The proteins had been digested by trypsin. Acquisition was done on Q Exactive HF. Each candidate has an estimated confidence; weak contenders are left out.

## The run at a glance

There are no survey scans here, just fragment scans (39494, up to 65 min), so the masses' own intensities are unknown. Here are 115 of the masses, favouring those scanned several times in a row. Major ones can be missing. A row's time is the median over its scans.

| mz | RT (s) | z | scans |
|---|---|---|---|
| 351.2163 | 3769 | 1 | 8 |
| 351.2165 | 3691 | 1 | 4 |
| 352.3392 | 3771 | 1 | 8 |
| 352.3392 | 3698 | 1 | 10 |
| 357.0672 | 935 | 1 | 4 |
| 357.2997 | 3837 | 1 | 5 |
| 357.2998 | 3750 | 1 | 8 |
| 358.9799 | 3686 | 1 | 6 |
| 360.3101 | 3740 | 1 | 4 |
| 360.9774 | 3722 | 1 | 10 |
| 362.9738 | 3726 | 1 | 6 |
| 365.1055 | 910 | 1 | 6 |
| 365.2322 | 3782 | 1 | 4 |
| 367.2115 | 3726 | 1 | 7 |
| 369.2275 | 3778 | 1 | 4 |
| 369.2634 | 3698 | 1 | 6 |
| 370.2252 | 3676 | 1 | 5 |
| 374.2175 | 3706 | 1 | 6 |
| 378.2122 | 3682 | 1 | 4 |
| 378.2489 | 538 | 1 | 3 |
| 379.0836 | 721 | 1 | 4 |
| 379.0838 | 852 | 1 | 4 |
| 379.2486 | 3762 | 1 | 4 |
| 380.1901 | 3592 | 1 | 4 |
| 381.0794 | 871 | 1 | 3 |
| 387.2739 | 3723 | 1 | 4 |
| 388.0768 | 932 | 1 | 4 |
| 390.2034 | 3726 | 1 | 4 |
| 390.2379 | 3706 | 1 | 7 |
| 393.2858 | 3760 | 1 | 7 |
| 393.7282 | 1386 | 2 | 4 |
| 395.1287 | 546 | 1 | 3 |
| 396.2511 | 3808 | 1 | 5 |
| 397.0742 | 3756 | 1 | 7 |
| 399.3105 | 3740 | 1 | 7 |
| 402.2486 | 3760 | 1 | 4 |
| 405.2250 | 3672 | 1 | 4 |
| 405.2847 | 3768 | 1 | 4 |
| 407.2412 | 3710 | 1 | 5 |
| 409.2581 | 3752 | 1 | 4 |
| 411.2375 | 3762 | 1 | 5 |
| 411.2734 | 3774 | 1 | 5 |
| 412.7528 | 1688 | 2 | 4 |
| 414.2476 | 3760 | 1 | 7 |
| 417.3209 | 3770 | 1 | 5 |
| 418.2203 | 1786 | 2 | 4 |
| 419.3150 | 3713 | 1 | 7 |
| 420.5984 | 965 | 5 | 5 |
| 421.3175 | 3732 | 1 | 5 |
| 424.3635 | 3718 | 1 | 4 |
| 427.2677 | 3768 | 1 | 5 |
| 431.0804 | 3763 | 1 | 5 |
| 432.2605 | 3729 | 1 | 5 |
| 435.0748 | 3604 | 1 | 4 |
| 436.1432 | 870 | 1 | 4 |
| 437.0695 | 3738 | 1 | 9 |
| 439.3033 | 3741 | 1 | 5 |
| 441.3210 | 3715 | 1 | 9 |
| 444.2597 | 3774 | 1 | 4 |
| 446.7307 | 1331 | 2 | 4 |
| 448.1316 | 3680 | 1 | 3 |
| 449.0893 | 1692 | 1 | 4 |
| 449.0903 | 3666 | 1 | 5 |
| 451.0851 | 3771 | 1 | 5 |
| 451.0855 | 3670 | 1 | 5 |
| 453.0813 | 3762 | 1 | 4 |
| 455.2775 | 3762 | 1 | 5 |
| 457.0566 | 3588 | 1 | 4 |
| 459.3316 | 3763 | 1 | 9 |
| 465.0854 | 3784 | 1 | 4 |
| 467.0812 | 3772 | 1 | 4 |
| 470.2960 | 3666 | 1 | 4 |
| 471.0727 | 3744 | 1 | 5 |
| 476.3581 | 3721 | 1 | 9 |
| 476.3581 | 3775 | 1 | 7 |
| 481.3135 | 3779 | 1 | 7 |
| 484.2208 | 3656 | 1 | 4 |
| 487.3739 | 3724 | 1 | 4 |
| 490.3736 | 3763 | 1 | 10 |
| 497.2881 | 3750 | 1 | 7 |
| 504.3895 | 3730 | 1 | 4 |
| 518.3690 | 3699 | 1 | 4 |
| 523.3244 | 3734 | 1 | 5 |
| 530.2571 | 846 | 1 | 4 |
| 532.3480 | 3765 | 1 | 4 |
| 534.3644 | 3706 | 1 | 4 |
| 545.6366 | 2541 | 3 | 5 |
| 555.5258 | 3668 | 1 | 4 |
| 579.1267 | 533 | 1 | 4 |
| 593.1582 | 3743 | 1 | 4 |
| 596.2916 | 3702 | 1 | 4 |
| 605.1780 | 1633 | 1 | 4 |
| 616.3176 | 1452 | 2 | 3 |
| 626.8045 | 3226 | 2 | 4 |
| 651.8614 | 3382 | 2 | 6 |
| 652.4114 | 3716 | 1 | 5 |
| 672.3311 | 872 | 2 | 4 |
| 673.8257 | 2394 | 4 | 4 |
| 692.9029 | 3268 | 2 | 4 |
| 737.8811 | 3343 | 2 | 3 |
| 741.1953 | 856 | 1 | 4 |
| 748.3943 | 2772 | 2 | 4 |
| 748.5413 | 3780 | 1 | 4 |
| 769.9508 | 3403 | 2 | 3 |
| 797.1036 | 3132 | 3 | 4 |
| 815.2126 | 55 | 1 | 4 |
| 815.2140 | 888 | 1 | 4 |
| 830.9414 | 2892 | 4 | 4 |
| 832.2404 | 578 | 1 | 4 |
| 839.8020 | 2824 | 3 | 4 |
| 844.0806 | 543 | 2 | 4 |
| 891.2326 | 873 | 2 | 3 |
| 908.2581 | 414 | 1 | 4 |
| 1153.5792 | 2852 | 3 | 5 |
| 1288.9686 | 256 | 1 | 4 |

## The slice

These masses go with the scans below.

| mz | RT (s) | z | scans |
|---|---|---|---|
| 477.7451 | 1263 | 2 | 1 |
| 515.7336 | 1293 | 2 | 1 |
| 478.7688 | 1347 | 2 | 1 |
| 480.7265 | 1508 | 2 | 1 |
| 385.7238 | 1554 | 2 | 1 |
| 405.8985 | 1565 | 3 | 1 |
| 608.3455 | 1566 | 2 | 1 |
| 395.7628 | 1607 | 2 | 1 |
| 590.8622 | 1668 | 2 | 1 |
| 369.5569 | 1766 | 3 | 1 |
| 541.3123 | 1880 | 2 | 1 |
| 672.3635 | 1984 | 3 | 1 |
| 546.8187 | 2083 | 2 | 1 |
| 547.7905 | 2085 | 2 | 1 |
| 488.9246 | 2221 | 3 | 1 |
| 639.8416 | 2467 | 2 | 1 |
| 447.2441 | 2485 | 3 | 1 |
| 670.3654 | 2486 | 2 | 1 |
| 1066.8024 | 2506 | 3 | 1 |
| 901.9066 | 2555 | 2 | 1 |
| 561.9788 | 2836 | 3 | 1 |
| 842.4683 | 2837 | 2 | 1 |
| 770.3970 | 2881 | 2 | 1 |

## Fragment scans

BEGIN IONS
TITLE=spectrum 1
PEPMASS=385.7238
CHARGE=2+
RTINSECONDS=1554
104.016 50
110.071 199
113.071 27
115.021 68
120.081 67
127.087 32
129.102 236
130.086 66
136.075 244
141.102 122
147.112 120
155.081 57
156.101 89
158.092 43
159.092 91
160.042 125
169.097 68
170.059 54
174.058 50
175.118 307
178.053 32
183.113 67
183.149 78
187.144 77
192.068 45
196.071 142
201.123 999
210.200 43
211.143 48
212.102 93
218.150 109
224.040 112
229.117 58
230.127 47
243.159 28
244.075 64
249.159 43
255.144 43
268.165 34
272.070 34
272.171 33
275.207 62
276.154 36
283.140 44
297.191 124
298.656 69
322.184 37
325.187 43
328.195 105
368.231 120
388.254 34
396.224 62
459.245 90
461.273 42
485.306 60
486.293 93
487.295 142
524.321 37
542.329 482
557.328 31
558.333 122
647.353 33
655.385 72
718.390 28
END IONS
Ion assignments: 147.112 y1; 218.150 y2; 388.254 y4; 485.306 y5; 243.159 y5++; 542.329 y6; 229.117 b2; 129.102 y1-H2O; 130.086 y1-NH3; 201.123 a2; 212.102 internal GPG; 268.165 internal IGP; 325.187 internal IGPG
Interpretation: DIGPGLAK - 85%

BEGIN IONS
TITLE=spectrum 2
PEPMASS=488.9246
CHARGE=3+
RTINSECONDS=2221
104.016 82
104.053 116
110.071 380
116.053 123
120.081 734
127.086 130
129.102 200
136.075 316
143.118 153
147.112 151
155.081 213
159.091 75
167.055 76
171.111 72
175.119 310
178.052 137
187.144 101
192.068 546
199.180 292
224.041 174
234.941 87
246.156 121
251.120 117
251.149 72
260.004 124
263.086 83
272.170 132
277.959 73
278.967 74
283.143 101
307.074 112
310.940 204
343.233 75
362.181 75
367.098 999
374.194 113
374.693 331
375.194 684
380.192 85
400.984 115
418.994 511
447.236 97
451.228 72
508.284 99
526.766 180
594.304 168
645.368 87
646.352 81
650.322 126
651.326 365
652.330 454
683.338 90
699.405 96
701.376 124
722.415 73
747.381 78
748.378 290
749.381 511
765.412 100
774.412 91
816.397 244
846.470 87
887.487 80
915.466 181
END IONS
Ion assignments: 175.119 y1; 272.170 y2; 701.376 y6; 816.397 y7; 915.466 y8; 526.766 y9++; 683.338 y12++; 171.111 b2; 143.118 a2; 110.071 H immonium; 159.091 W immonium
Interpretation: VAELHVDSGWVPR - 99%

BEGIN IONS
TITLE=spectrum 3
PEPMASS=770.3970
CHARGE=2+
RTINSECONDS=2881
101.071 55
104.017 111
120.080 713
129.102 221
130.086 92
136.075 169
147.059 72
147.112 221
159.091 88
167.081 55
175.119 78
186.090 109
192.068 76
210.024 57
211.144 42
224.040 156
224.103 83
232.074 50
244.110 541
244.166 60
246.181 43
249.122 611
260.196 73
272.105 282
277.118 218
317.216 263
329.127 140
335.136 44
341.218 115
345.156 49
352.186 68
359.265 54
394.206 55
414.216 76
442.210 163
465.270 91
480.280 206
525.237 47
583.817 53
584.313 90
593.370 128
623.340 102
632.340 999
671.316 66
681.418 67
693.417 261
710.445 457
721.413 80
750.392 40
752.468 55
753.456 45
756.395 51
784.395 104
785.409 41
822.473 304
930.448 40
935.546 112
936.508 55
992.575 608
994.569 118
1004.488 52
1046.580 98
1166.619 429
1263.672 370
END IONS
Ion assignments: 147.112 y1; 260.196 y2; 317.216 y3; 480.280 y4; 593.370 y5; 721.413 y6; 822.473 y7; 935.546 y8; 992.575 y9; 1166.619 y10; 583.817 y10++; 1263.672 y11; 632.340 y11++; 277.118 b2; 129.102 y1-H2O; 130.086 y1-NH3; 623.340 y11-H2O++; 249.122 a2; 232.074 internal C[+71.0371]G; 244.110 internal PC[+71.0371]-CO; 272.105 internal PC[+71.0371]; 329.127 internal PC[+71.0371]G; 345.156 internal C[+71.0371]GL; 442.210 internal PC[+71.0371]GL; 671.316 internal PC[+71.0371]GLTQ; 101.071 Q immonium; 120.080 F immonium; 136.075 Y immonium
Interpretation: FEPC[+71.0371]GLTQLYGLK - 90%

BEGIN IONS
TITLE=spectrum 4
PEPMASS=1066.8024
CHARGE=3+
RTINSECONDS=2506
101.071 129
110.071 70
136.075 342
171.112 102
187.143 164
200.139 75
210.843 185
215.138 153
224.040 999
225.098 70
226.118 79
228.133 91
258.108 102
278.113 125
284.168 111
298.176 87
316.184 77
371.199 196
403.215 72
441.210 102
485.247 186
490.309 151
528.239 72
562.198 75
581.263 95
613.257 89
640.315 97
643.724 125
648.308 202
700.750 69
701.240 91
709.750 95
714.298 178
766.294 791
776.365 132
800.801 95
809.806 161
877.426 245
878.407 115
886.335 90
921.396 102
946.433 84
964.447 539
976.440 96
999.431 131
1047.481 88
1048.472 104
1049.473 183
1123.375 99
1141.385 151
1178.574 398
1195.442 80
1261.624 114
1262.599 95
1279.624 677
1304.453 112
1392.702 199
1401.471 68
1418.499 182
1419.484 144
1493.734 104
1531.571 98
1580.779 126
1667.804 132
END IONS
Ion assignments: none
Interpretation: no confident match

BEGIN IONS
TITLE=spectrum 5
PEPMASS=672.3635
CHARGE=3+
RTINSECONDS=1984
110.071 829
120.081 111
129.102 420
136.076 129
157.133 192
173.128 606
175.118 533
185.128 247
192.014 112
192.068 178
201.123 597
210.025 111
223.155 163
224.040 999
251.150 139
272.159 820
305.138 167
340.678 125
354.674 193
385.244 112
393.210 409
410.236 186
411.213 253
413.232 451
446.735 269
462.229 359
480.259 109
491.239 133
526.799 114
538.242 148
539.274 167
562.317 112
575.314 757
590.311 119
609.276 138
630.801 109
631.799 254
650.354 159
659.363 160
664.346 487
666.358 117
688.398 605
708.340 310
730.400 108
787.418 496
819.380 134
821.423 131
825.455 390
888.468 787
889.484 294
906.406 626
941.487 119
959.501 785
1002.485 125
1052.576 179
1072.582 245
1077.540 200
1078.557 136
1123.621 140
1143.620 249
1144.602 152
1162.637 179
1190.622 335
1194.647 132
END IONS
Ion assignments: 175.118 y1; 462.229 y4; 575.314 y5; 688.398 y6; 825.455 y7; 413.232 y7++; 1052.576 y10; 526.799 y10++; 1123.621 y11; 562.317 y11++; 1194.647 y12; 609.276 b5; 305.138 b5++; 708.340 b6; 354.674 b6++; 821.423 b7; 411.213 b7++; 446.735 b8++; 1077.540 b11; 539.274 b11++; 1190.622 b12; 664.346 b13++; 1162.637 a12; 666.358 precursor-H2O+++; 157.133 internal LA-CO; 185.128 internal LA; 223.155 internal LH-CO; 251.150 internal LH; 272.159 internal IGT; 385.244 internal IIGT; 110.071 H immonium
Interpretation: ERHDAVLAAGGLHIIGTER - 99%

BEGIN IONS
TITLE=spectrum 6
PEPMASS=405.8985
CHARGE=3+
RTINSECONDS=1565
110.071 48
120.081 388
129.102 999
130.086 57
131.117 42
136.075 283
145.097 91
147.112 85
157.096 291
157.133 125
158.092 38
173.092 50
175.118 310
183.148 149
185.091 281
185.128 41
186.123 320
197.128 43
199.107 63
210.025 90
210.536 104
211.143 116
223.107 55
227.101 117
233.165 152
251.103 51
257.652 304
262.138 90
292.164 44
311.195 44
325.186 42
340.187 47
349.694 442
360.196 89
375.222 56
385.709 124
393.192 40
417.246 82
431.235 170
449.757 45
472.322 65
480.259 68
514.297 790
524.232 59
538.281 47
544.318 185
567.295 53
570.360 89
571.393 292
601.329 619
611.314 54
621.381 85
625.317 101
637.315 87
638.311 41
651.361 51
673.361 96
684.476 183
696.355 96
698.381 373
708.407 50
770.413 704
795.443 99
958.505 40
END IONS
Ion assignments: 175.118 y1; 360.196 y3; 431.235 y4; 544.318 y5; 673.361 y6; 770.413 y7; 385.709 y7++; 449.757 y8++; 158.092 y1-NH3; 233.165 a2; 340.187 internal PEI; 120.081 F immonium
Interpretation: LFGKPEIAGQR - 99%

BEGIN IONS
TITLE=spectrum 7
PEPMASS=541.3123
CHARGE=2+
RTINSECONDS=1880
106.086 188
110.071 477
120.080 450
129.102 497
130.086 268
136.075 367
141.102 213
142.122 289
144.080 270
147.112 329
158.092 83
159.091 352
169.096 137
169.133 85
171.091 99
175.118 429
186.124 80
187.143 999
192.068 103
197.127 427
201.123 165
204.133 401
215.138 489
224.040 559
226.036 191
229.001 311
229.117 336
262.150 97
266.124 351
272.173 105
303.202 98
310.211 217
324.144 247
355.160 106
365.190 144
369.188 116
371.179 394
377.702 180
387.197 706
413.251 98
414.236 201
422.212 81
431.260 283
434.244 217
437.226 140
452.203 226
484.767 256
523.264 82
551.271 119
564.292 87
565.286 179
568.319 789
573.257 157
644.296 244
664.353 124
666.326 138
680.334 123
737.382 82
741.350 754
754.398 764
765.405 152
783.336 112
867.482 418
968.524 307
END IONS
Ion assignments: 147.112 y1; 204.133 y2; 303.202 y3; 431.260 y4; 568.319 y5; 754.398 y6; 377.702 y6++; 867.482 y7; 434.244 y7++; 968.524 y8; 484.767 y8++; 215.138 b2; 129.102 y1-H2O; 130.086 y1-NH3; 186.124 y2-H2O; 413.251 y4-H2O; 414.236 y4-NH3; 369.188 y6-NH3++; 197.127 b2-H2O; 310.211 b3-H2O; 187.143 a2; 266.124 internal HQ; 324.144 internal WH; 365.190 internal HQV; 422.212 internal HQVG; 437.226 internal LWH; 452.203 internal WHQ; 551.271 internal WHQV; 565.286 internal LWHQ; 110.071 H immonium; 159.091 W immonium
Interpretation: ITLWHQVGK - 98%

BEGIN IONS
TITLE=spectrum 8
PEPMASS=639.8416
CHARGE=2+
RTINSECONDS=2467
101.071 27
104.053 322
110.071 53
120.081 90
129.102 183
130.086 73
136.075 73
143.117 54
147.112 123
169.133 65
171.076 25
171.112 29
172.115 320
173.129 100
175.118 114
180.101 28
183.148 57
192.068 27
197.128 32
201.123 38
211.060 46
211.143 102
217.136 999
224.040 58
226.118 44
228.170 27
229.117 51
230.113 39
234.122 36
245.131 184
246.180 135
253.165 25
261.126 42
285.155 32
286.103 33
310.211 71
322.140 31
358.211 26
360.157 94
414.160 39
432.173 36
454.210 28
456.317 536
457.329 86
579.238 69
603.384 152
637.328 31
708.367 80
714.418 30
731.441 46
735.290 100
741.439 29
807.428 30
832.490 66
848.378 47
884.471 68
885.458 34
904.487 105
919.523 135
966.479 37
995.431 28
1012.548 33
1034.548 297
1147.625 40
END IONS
Ion assignments: 147.112 y1; 246.180 y2; 456.317 y4; 603.384 y5; 731.441 y6; 832.490 y7; 919.523 y8; 1034.548 y9; 1147.625 y10; 245.131 b2; 360.157 b3; 129.102 y1-H2O; 130.086 y1-NH3; 228.170 y2-H2O; 714.418 y6-NH3; 217.136 a2; 183.148 internal PI-CO; 201.123 internal LD-CO; 211.143 internal PI; 229.117 internal LD; 230.113 internal TQ; 310.211 internal PIV; 358.211 internal FPI; 432.173 internal DSTQ; 101.071 Q immonium; 104.053 M immonium; 120.081 F immonium
Interpretation: MLDSTQFPIVK - 99%
Likely co-fragmented peptide: LRPMTGLDKPVASFLDR (3+, m/z 639.35): 175.118 y1; 637.328 y5; 708.367 y6; 807.428 y7; 904.487 y8

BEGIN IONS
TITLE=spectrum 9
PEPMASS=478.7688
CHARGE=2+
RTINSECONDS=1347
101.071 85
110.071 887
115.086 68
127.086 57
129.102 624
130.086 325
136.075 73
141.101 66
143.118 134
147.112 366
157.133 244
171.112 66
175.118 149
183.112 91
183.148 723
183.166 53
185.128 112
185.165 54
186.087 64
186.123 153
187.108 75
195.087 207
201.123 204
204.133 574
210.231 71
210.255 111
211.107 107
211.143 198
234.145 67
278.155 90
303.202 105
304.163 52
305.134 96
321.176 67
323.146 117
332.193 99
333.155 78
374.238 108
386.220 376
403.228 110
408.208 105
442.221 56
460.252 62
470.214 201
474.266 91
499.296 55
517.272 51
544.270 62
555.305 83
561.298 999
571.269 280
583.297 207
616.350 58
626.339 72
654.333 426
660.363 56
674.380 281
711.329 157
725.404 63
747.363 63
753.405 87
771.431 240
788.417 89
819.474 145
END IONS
Ion assignments: 147.112 y1; 204.133 y2; 303.202 y3; 374.238 y4; 819.474 y8; 195.087 b2; 323.146 b3; 470.214 b4; 583.297 b5; 654.333 b6; 753.405 b7; 129.102 y1-H2O; 130.086 y1-NH3; 186.123 y2-H2O; 187.108 y2-NH3; 305.134 b3-H2O; 442.221 a4; 555.305 a5; 626.339 a6; 725.404 a7; 333.155 internal GQF; 460.252 internal QFIA; 101.071 Q immonium; 110.071 H immonium
Interpretation: HGQFIAVGK - 99%
Likely co-fragmented peptide: LAPISAAGQK (2+, m/z 478.28): 185.128 b2; 332.193 y3; 403.228 y4; 474.266 y5; 561.298 y6; 674.380 y7; 771.431 y8

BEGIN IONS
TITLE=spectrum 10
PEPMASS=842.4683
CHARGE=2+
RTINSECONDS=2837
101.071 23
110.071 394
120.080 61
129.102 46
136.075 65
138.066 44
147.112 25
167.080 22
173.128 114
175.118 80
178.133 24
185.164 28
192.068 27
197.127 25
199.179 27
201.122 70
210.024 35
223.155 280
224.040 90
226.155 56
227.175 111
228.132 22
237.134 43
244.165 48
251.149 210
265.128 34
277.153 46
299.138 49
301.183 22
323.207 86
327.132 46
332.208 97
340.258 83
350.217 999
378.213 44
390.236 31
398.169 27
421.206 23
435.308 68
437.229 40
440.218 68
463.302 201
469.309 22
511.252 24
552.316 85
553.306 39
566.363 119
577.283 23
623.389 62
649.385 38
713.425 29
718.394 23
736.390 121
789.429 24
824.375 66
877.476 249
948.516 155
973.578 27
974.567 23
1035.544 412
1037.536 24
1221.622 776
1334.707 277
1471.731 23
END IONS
Ion assignments: 175.118 y1; 552.316 y4; 877.476 y7; 948.516 y8; 1035.544 y9; 1221.622 y10; 1334.707 y11; 736.390 y12++; 350.217 b3; 463.302 b4; 649.385 b5; 332.208 b3-H2O; 185.164 a2; 435.308 a4; 197.127 internal PV; 223.155 internal HI-CO; 237.134 internal VH; 251.149 internal HI; 277.153 internal YL; 437.229 internal HIW; 110.071 H immonium; 136.075 Y immonium
Interpretation: LVHIWSAPVEYLTR - 99%

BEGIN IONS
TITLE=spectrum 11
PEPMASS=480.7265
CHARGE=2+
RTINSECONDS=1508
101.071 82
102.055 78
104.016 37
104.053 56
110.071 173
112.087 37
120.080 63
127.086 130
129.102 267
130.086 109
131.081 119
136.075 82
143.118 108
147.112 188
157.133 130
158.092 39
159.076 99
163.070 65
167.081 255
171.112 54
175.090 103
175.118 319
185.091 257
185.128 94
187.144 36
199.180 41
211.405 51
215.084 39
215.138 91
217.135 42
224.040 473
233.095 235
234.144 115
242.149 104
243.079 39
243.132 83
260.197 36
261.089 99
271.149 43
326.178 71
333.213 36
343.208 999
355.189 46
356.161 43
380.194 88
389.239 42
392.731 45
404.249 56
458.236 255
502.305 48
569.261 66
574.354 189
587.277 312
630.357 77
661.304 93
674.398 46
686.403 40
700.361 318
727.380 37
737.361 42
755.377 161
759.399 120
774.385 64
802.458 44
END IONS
Ion assignments: 175.118 y1; 343.208 y3; 458.236 y4; 587.277 y5; 700.361 y6; 261.089 b2; 158.092 y1-NH3; 326.178 y3-NH3; 569.261 y5-H2O; 243.079 b2-H2O; 356.161 b3-H2O; 102.055 a1; 233.095 a2; 104.053 M immonium; 112.087 R-NH3 immonium
Interpretation: EMLEDPAR - 99%

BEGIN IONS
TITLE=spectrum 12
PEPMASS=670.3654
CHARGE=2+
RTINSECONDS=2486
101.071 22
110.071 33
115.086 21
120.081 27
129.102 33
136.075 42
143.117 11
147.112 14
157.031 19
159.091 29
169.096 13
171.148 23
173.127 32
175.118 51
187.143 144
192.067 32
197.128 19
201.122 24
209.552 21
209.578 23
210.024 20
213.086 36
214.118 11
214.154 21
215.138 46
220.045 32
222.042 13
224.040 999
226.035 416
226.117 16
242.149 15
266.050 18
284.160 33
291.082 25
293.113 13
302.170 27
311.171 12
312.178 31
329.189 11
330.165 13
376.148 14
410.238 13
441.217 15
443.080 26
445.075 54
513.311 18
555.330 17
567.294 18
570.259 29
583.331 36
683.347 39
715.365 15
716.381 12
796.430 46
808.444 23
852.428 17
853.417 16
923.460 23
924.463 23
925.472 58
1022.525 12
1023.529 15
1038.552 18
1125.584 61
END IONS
Ion assignments: 175.118 y1; 312.178 y2; 441.217 y3; 570.259 y4; 683.347 y5; 796.430 y6; 925.472 y7; 1038.552 y8; 1125.584 y9; 215.138 b2; 302.170 b3; 197.128 b2-H2O; 284.160 b3-H2O; 187.143 a2; 330.165 internal SLE; 110.071 H immonium
Interpretation: TLSLELLEEHR - 99%
Likely co-fragmented peptide: YPDISPVNVVAHSDIAPGR (3+, m/z 669.68): 376.148 b3; 513.311 y5; 715.365 y7; 852.428 y8; 923.460 y9

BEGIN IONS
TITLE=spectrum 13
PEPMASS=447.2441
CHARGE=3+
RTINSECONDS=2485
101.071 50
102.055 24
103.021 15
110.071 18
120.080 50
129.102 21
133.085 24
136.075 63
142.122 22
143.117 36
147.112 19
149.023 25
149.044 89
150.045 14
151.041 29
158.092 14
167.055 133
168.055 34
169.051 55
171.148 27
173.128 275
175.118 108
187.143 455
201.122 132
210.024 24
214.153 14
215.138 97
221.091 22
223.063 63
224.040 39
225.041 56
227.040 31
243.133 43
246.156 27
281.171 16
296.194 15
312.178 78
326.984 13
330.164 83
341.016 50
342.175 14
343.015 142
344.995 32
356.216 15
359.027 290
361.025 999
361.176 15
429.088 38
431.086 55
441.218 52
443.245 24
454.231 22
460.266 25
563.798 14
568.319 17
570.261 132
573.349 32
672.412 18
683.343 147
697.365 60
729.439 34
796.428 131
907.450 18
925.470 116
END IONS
Same neutral mass as scan 12, at another charge and at about the same time. Recurring here: that scan's b2, y1, y2, y3, y4, y5, y6 and y7.
Ion assignments: 175.118 y1; 312.178 y2; 441.218 y3; 570.261 y4; 683.343 y5; 342.175 y5++; 796.428 y6; 925.470 y7; 215.138 b2; 158.092 y1-NH3; 454.231 y7-H2O++; 187.143 a2; 330.164 internal SLE; 356.216 internal LEL; 443.245 internal LSLE; 102.055 E immonium; 110.071 H immonium
Interpretation: TLSLELLEEHR - 99%

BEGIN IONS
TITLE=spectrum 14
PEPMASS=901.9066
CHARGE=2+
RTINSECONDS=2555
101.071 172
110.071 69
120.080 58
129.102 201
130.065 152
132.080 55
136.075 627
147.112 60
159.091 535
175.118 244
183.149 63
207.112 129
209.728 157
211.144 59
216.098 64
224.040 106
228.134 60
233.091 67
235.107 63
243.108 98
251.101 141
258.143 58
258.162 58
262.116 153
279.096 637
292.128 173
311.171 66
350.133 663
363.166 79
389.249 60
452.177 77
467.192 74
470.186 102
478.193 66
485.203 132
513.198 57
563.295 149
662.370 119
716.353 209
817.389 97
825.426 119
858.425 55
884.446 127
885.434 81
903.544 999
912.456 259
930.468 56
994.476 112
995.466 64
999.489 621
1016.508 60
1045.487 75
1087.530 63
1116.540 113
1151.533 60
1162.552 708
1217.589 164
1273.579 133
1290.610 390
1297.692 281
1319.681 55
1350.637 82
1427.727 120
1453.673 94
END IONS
Ion assignments: 175.118 y1; 389.249 y3; 563.295 y4; 825.426 y6; 912.456 y7; 999.489 y8; 1162.552 y9; 1290.610 y10; 1453.673 y11; 279.096 b2; 350.133 b3; 513.198 b4; 1273.579 y10-NH3; 251.101 a2; 485.203 a4; 207.112 internal AY-CO; 235.107 internal AY; 292.128 internal YQ; 363.166 internal AYQ; 478.193 internal DAYQ; 101.071 Q immonium; 136.075 Y immonium
Interpretation: YDAYQYSSYVC[+71.0371]TLR - 90%

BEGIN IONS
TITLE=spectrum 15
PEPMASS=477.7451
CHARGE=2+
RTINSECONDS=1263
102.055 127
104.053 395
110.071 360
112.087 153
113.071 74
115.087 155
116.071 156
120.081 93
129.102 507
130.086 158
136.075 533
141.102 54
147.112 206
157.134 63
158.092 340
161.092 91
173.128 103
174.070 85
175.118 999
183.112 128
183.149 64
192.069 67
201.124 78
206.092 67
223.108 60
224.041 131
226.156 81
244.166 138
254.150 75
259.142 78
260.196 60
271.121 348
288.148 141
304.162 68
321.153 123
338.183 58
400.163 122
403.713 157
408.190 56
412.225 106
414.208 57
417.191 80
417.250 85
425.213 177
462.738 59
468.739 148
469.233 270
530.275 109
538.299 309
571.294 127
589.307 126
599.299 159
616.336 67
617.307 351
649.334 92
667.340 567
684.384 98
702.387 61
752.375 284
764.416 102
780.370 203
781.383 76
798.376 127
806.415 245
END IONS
Ion assignments: 175.118 y1; 338.183 y2; 425.213 y3; 538.299 y4; 667.340 y5; 412.225 y6++; 288.148 b2; 417.191 b3; 530.275 b4; 617.307 b5; 780.370 b6; 158.092 y1-NH3; 321.153 y2-NH3; 408.190 y3-NH3; 649.334 y5-H2O; 806.415 y6-NH3; 403.713 y6-NH3++; 271.121 b2-NH3; 400.163 b3-NH3; 599.299 b5-H2O; 589.307 a5; 752.375 a6; 468.739 precursor-H2O++; 469.233 precursor-NH3++; 173.128 internal LS-CO; 183.112 internal LS-H2O; 201.124 internal LS; 102.055 E immonium; 104.053 M immonium; 112.087 R-NH3 immonium; 136.075 Y immonium
Interpretation: MRELSYR - 99%

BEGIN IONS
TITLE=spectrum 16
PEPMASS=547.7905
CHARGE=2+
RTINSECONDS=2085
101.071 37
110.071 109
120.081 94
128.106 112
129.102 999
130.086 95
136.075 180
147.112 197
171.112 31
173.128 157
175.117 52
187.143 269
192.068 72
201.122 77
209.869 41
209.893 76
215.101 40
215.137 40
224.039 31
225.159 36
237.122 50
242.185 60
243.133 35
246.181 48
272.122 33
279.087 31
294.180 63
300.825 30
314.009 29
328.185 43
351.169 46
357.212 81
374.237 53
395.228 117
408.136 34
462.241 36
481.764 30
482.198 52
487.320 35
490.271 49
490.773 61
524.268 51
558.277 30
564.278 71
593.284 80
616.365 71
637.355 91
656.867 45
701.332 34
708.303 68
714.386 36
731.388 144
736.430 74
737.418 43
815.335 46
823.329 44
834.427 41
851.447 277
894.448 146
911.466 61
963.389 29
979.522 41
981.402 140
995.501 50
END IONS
Ion assignments: 147.112 y1; 374.237 y3; 487.320 y4; 616.365 y5; 731.388 y6; 894.448 y7; 995.501 y8; 201.122 b2; 129.102 y1-H2O; 130.086 y1-NH3; 357.212 y3-NH3; 173.128 a2; 408.136 internal YDE; 136.075 Y immonium
Interpretation: VTYDELNLK - 99%
Likely co-fragmented peptide: LKDVLETFK (2+, m/z 546.82): 242.185 b2; 294.180 y2; 395.228 y3; 524.268 y4; 637.355 y5; 851.447 y7

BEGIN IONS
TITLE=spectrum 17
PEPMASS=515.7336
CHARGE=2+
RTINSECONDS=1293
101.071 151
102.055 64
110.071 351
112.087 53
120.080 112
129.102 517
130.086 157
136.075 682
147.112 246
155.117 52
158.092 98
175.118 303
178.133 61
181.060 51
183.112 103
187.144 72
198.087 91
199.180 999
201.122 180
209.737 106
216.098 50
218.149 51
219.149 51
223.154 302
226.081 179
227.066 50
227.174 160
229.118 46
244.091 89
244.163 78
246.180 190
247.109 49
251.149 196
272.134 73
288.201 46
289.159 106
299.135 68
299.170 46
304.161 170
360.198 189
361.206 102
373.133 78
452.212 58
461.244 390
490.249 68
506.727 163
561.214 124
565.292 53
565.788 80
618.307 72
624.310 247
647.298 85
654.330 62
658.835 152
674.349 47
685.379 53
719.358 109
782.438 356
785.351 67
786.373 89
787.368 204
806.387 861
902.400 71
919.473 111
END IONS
Ion assignments: 175.118 y1; 289.159 y3; 360.198 y4; 461.244 y5; 624.310 y6; 787.368 y7; 902.400 y8; 244.091 b2; 158.092 y1-NH3; 272.134 y3-NH3; 226.081 b2-H2O; 227.066 b2-NH3; 101.071 a1; 216.098 a2; 506.727 precursor-H2O++; 112.087 R-NH3 immonium; 136.075 Y immonium
Interpretation: QDYYTAGGR - 99%

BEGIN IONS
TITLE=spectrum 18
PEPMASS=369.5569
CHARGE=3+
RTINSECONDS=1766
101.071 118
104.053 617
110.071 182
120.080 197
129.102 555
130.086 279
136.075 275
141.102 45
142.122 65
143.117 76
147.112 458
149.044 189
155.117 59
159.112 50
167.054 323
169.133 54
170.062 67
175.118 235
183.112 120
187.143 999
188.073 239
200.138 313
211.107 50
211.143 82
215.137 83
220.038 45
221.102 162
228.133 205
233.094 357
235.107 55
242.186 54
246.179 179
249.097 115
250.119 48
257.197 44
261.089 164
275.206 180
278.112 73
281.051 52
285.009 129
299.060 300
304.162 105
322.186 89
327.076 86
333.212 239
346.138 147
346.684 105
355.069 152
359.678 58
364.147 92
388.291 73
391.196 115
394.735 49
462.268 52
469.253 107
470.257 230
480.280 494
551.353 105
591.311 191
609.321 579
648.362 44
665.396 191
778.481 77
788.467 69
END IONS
Ion assignments: 147.112 y1; 275.206 y2; 388.291 y3; 551.353 y4; 665.396 y5; 778.481 y6; 215.137 b2; 129.102 y1-H2O; 130.086 y1-NH3; 257.197 y2-H2O; 648.362 y5-NH3; 187.143 a2; 391.196 internal LNY; 136.075 Y immonium
Interpretation: TLNLNYIKK - 99%

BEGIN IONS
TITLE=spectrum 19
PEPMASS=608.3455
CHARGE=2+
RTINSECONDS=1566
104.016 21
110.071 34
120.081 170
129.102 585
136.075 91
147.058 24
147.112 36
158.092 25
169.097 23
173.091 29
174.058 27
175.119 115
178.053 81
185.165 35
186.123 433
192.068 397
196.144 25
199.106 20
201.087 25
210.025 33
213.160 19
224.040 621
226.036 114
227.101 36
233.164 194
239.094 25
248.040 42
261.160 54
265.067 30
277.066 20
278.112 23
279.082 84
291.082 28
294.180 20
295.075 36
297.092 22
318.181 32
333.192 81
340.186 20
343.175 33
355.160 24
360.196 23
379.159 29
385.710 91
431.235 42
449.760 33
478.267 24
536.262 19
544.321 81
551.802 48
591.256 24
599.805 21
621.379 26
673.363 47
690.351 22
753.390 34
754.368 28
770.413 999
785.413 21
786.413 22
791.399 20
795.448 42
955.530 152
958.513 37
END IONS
Same neutral mass as scan 6, in a different charge state and at about the same time. The peaks in common include that scan's y1, y3, y4, y5, y6, y7, y7++ and y8++.
Ion assignments: 175.119 y1; 360.196 y3; 431.235 y4; 544.321 y5; 673.363 y6; 770.413 y7; 385.710 y7++; 449.760 y8++; 955.530 y9; 478.267 y9++; 551.802 y10++; 261.160 b2; 318.181 b3; 158.092 y1-NH3; 343.175 y3-NH3; 753.390 y7-NH3; 233.164 a2; 333.192 internal FGK; 340.186 internal PEI; 120.081 F immonium
Interpretation: LFGKPEIAGQR - 99%

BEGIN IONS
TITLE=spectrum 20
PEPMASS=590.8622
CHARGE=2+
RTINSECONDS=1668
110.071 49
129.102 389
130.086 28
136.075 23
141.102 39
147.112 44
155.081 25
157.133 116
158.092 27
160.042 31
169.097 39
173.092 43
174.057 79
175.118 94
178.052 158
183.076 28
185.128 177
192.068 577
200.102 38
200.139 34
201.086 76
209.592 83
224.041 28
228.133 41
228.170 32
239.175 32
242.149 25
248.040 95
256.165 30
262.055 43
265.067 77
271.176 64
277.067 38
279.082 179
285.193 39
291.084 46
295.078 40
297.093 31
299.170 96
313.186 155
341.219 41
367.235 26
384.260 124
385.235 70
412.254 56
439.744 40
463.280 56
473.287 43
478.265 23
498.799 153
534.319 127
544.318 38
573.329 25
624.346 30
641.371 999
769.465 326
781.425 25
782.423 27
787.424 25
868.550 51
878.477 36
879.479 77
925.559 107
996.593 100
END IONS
Ion assignments: 175.118 y1; 544.318 y6; 641.371 y7; 769.465 y8; 385.235 y8++; 925.559 y10; 463.280 y10++; 996.593 y11; 498.799 y11++; 534.319 y12++; 185.128 b2; 256.165 b3; 313.186 b4; 412.254 b5; 158.092 y1-NH3; 624.346 y7-NH3; 157.133 a2; 228.170 a3; 285.193 a4; 384.260 a5; 141.102 internal PA-CO; 169.097 internal PA; 200.102 internal AAG; 228.133 internal AGV; 242.149 internal AGL; 299.170 internal AAGV
Interpretation: LAAGVKPAGLGAR - 99%

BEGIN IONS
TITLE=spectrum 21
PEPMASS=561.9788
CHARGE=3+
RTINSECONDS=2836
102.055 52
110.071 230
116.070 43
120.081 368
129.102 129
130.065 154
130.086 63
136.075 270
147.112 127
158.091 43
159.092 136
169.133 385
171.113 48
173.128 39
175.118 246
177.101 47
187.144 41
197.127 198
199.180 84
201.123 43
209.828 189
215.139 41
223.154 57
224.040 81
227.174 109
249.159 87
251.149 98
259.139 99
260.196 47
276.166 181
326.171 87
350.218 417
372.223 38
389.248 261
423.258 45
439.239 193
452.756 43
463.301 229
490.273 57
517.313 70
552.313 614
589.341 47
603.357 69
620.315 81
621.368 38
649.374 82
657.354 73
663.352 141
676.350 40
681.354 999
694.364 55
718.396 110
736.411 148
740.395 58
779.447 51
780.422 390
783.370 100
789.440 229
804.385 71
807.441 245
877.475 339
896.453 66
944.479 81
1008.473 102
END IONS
The same neutral mass as scan 10, at another charge and at about the same time. Recurring here: that scan's b3, b4, b5, y1, y4 and y7.
Ion assignments: 175.118 y1; 276.166 y2; 389.248 y3; 552.313 y4; 681.354 y5; 780.422 y6; 877.475 y7; 439.239 y7++; 350.218 b3; 463.301 b4; 649.374 b5; 736.411 b6; 452.756 b8++; 158.091 y1-NH3; 259.139 y2-NH3; 372.223 y3-NH3; 718.396 b6-H2O; 789.440 b7-H2O; 169.133 internal PV-CO; 187.144 internal LT-CO; 197.127 internal PV; 215.139 internal LT; 223.154 internal HI-CO; 251.149 internal HI; 326.171 internal PVE; 102.055 E immonium; 110.071 H immonium; 136.075 Y immonium; 159.092 W immonium
Interpretation: LVHIWSAPVEYLTR - 99%

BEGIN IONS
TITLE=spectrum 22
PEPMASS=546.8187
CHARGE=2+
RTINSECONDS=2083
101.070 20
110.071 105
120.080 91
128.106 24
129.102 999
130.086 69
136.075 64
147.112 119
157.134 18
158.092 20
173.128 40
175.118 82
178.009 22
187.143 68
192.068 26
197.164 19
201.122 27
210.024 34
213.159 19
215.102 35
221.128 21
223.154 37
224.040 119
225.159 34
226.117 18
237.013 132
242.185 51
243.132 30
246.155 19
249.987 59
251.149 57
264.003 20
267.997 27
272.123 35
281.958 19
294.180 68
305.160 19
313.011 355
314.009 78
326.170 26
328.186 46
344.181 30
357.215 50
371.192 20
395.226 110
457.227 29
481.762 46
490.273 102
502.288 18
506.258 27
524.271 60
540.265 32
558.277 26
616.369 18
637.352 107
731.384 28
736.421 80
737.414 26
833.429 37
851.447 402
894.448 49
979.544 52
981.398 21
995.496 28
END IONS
Ion assignments: 147.112 y1; 294.180 y2; 395.226 y3; 524.271 y4; 637.352 y5; 736.421 y6; 851.447 y7; 979.544 y8; 490.273 y8++; 242.185 b2; 357.215 b3; 129.102 y1-H2O; 130.086 y1-NH3; 506.258 y4-H2O; 833.429 y7-H2O; 481.762 y8-NH3++; 225.159 b2-NH3; 326.170 internal LET-H2O; 328.186 internal DVL; 344.181 internal LET; 457.227 internal DVLE; 120.080 F immonium
Interpretation: LKDVLETFK - 99%

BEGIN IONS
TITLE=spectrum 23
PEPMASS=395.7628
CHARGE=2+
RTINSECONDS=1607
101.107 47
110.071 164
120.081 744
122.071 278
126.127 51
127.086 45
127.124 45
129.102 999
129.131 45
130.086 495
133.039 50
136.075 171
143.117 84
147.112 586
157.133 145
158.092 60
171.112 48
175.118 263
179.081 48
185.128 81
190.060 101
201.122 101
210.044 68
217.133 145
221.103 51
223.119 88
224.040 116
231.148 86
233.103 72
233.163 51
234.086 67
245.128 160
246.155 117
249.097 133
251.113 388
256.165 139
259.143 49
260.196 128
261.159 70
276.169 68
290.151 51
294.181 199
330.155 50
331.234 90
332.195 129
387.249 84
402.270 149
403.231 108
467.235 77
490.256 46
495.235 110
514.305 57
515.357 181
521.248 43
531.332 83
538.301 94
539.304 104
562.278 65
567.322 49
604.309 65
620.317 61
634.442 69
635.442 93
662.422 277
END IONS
Ion assignments: 147.112 y1; 260.196 y2; 331.234 y3; 402.270 y4; 515.357 y5; 662.422 y6; 276.169 b2; 531.332 b5; 129.102 y1-H2O; 130.086 y1-NH3; 259.143 b2-NH3; 514.305 b5-NH3; 101.107 a1; 387.249 precursor-NH3++; 256.165 internal LAA; 332.195 internal FLA; 403.231 internal FLAA; 120.081 F immonium
Interpretation: KFLAALK - 99%

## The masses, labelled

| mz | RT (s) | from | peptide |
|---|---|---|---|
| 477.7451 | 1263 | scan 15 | MRELSYR |
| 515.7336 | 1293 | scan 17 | QDYYTAGGR |
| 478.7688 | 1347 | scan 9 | HGQFIAVGK |
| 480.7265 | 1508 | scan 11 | EMLEDPAR |
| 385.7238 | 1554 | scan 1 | DIGPGLAK |
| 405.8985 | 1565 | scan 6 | LFGKPEIAGQR |
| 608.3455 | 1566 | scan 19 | LFGKPEIAGQR |
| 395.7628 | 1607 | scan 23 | KFLAALK |
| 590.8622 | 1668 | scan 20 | LAAGVKPAGLGAR |
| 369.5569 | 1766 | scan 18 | TLNLNYIKK |
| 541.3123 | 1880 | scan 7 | ITLWHQVGK |
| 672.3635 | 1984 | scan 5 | ERHDAVLAAGGLHIIGTER |
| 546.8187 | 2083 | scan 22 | LKDVLETFK |
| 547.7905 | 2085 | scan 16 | VTYDELNLK |
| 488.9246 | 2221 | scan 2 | VAELHVDSGWVPR |
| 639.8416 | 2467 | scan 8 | MLDSTQFPIVK |
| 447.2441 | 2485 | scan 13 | TLSLELLEEHR |
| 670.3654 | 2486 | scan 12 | TLSLELLEEHR |
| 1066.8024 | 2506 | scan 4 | unlabelled |
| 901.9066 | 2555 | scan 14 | YDAYQYSSYVC[+71.0371]TLR |
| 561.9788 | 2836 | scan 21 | LVHIWSAPVEYLTR |
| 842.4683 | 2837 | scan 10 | LVHIWSAPVEYLTR |
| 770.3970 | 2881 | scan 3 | FEPC[+71.0371]GLTQLYGLK |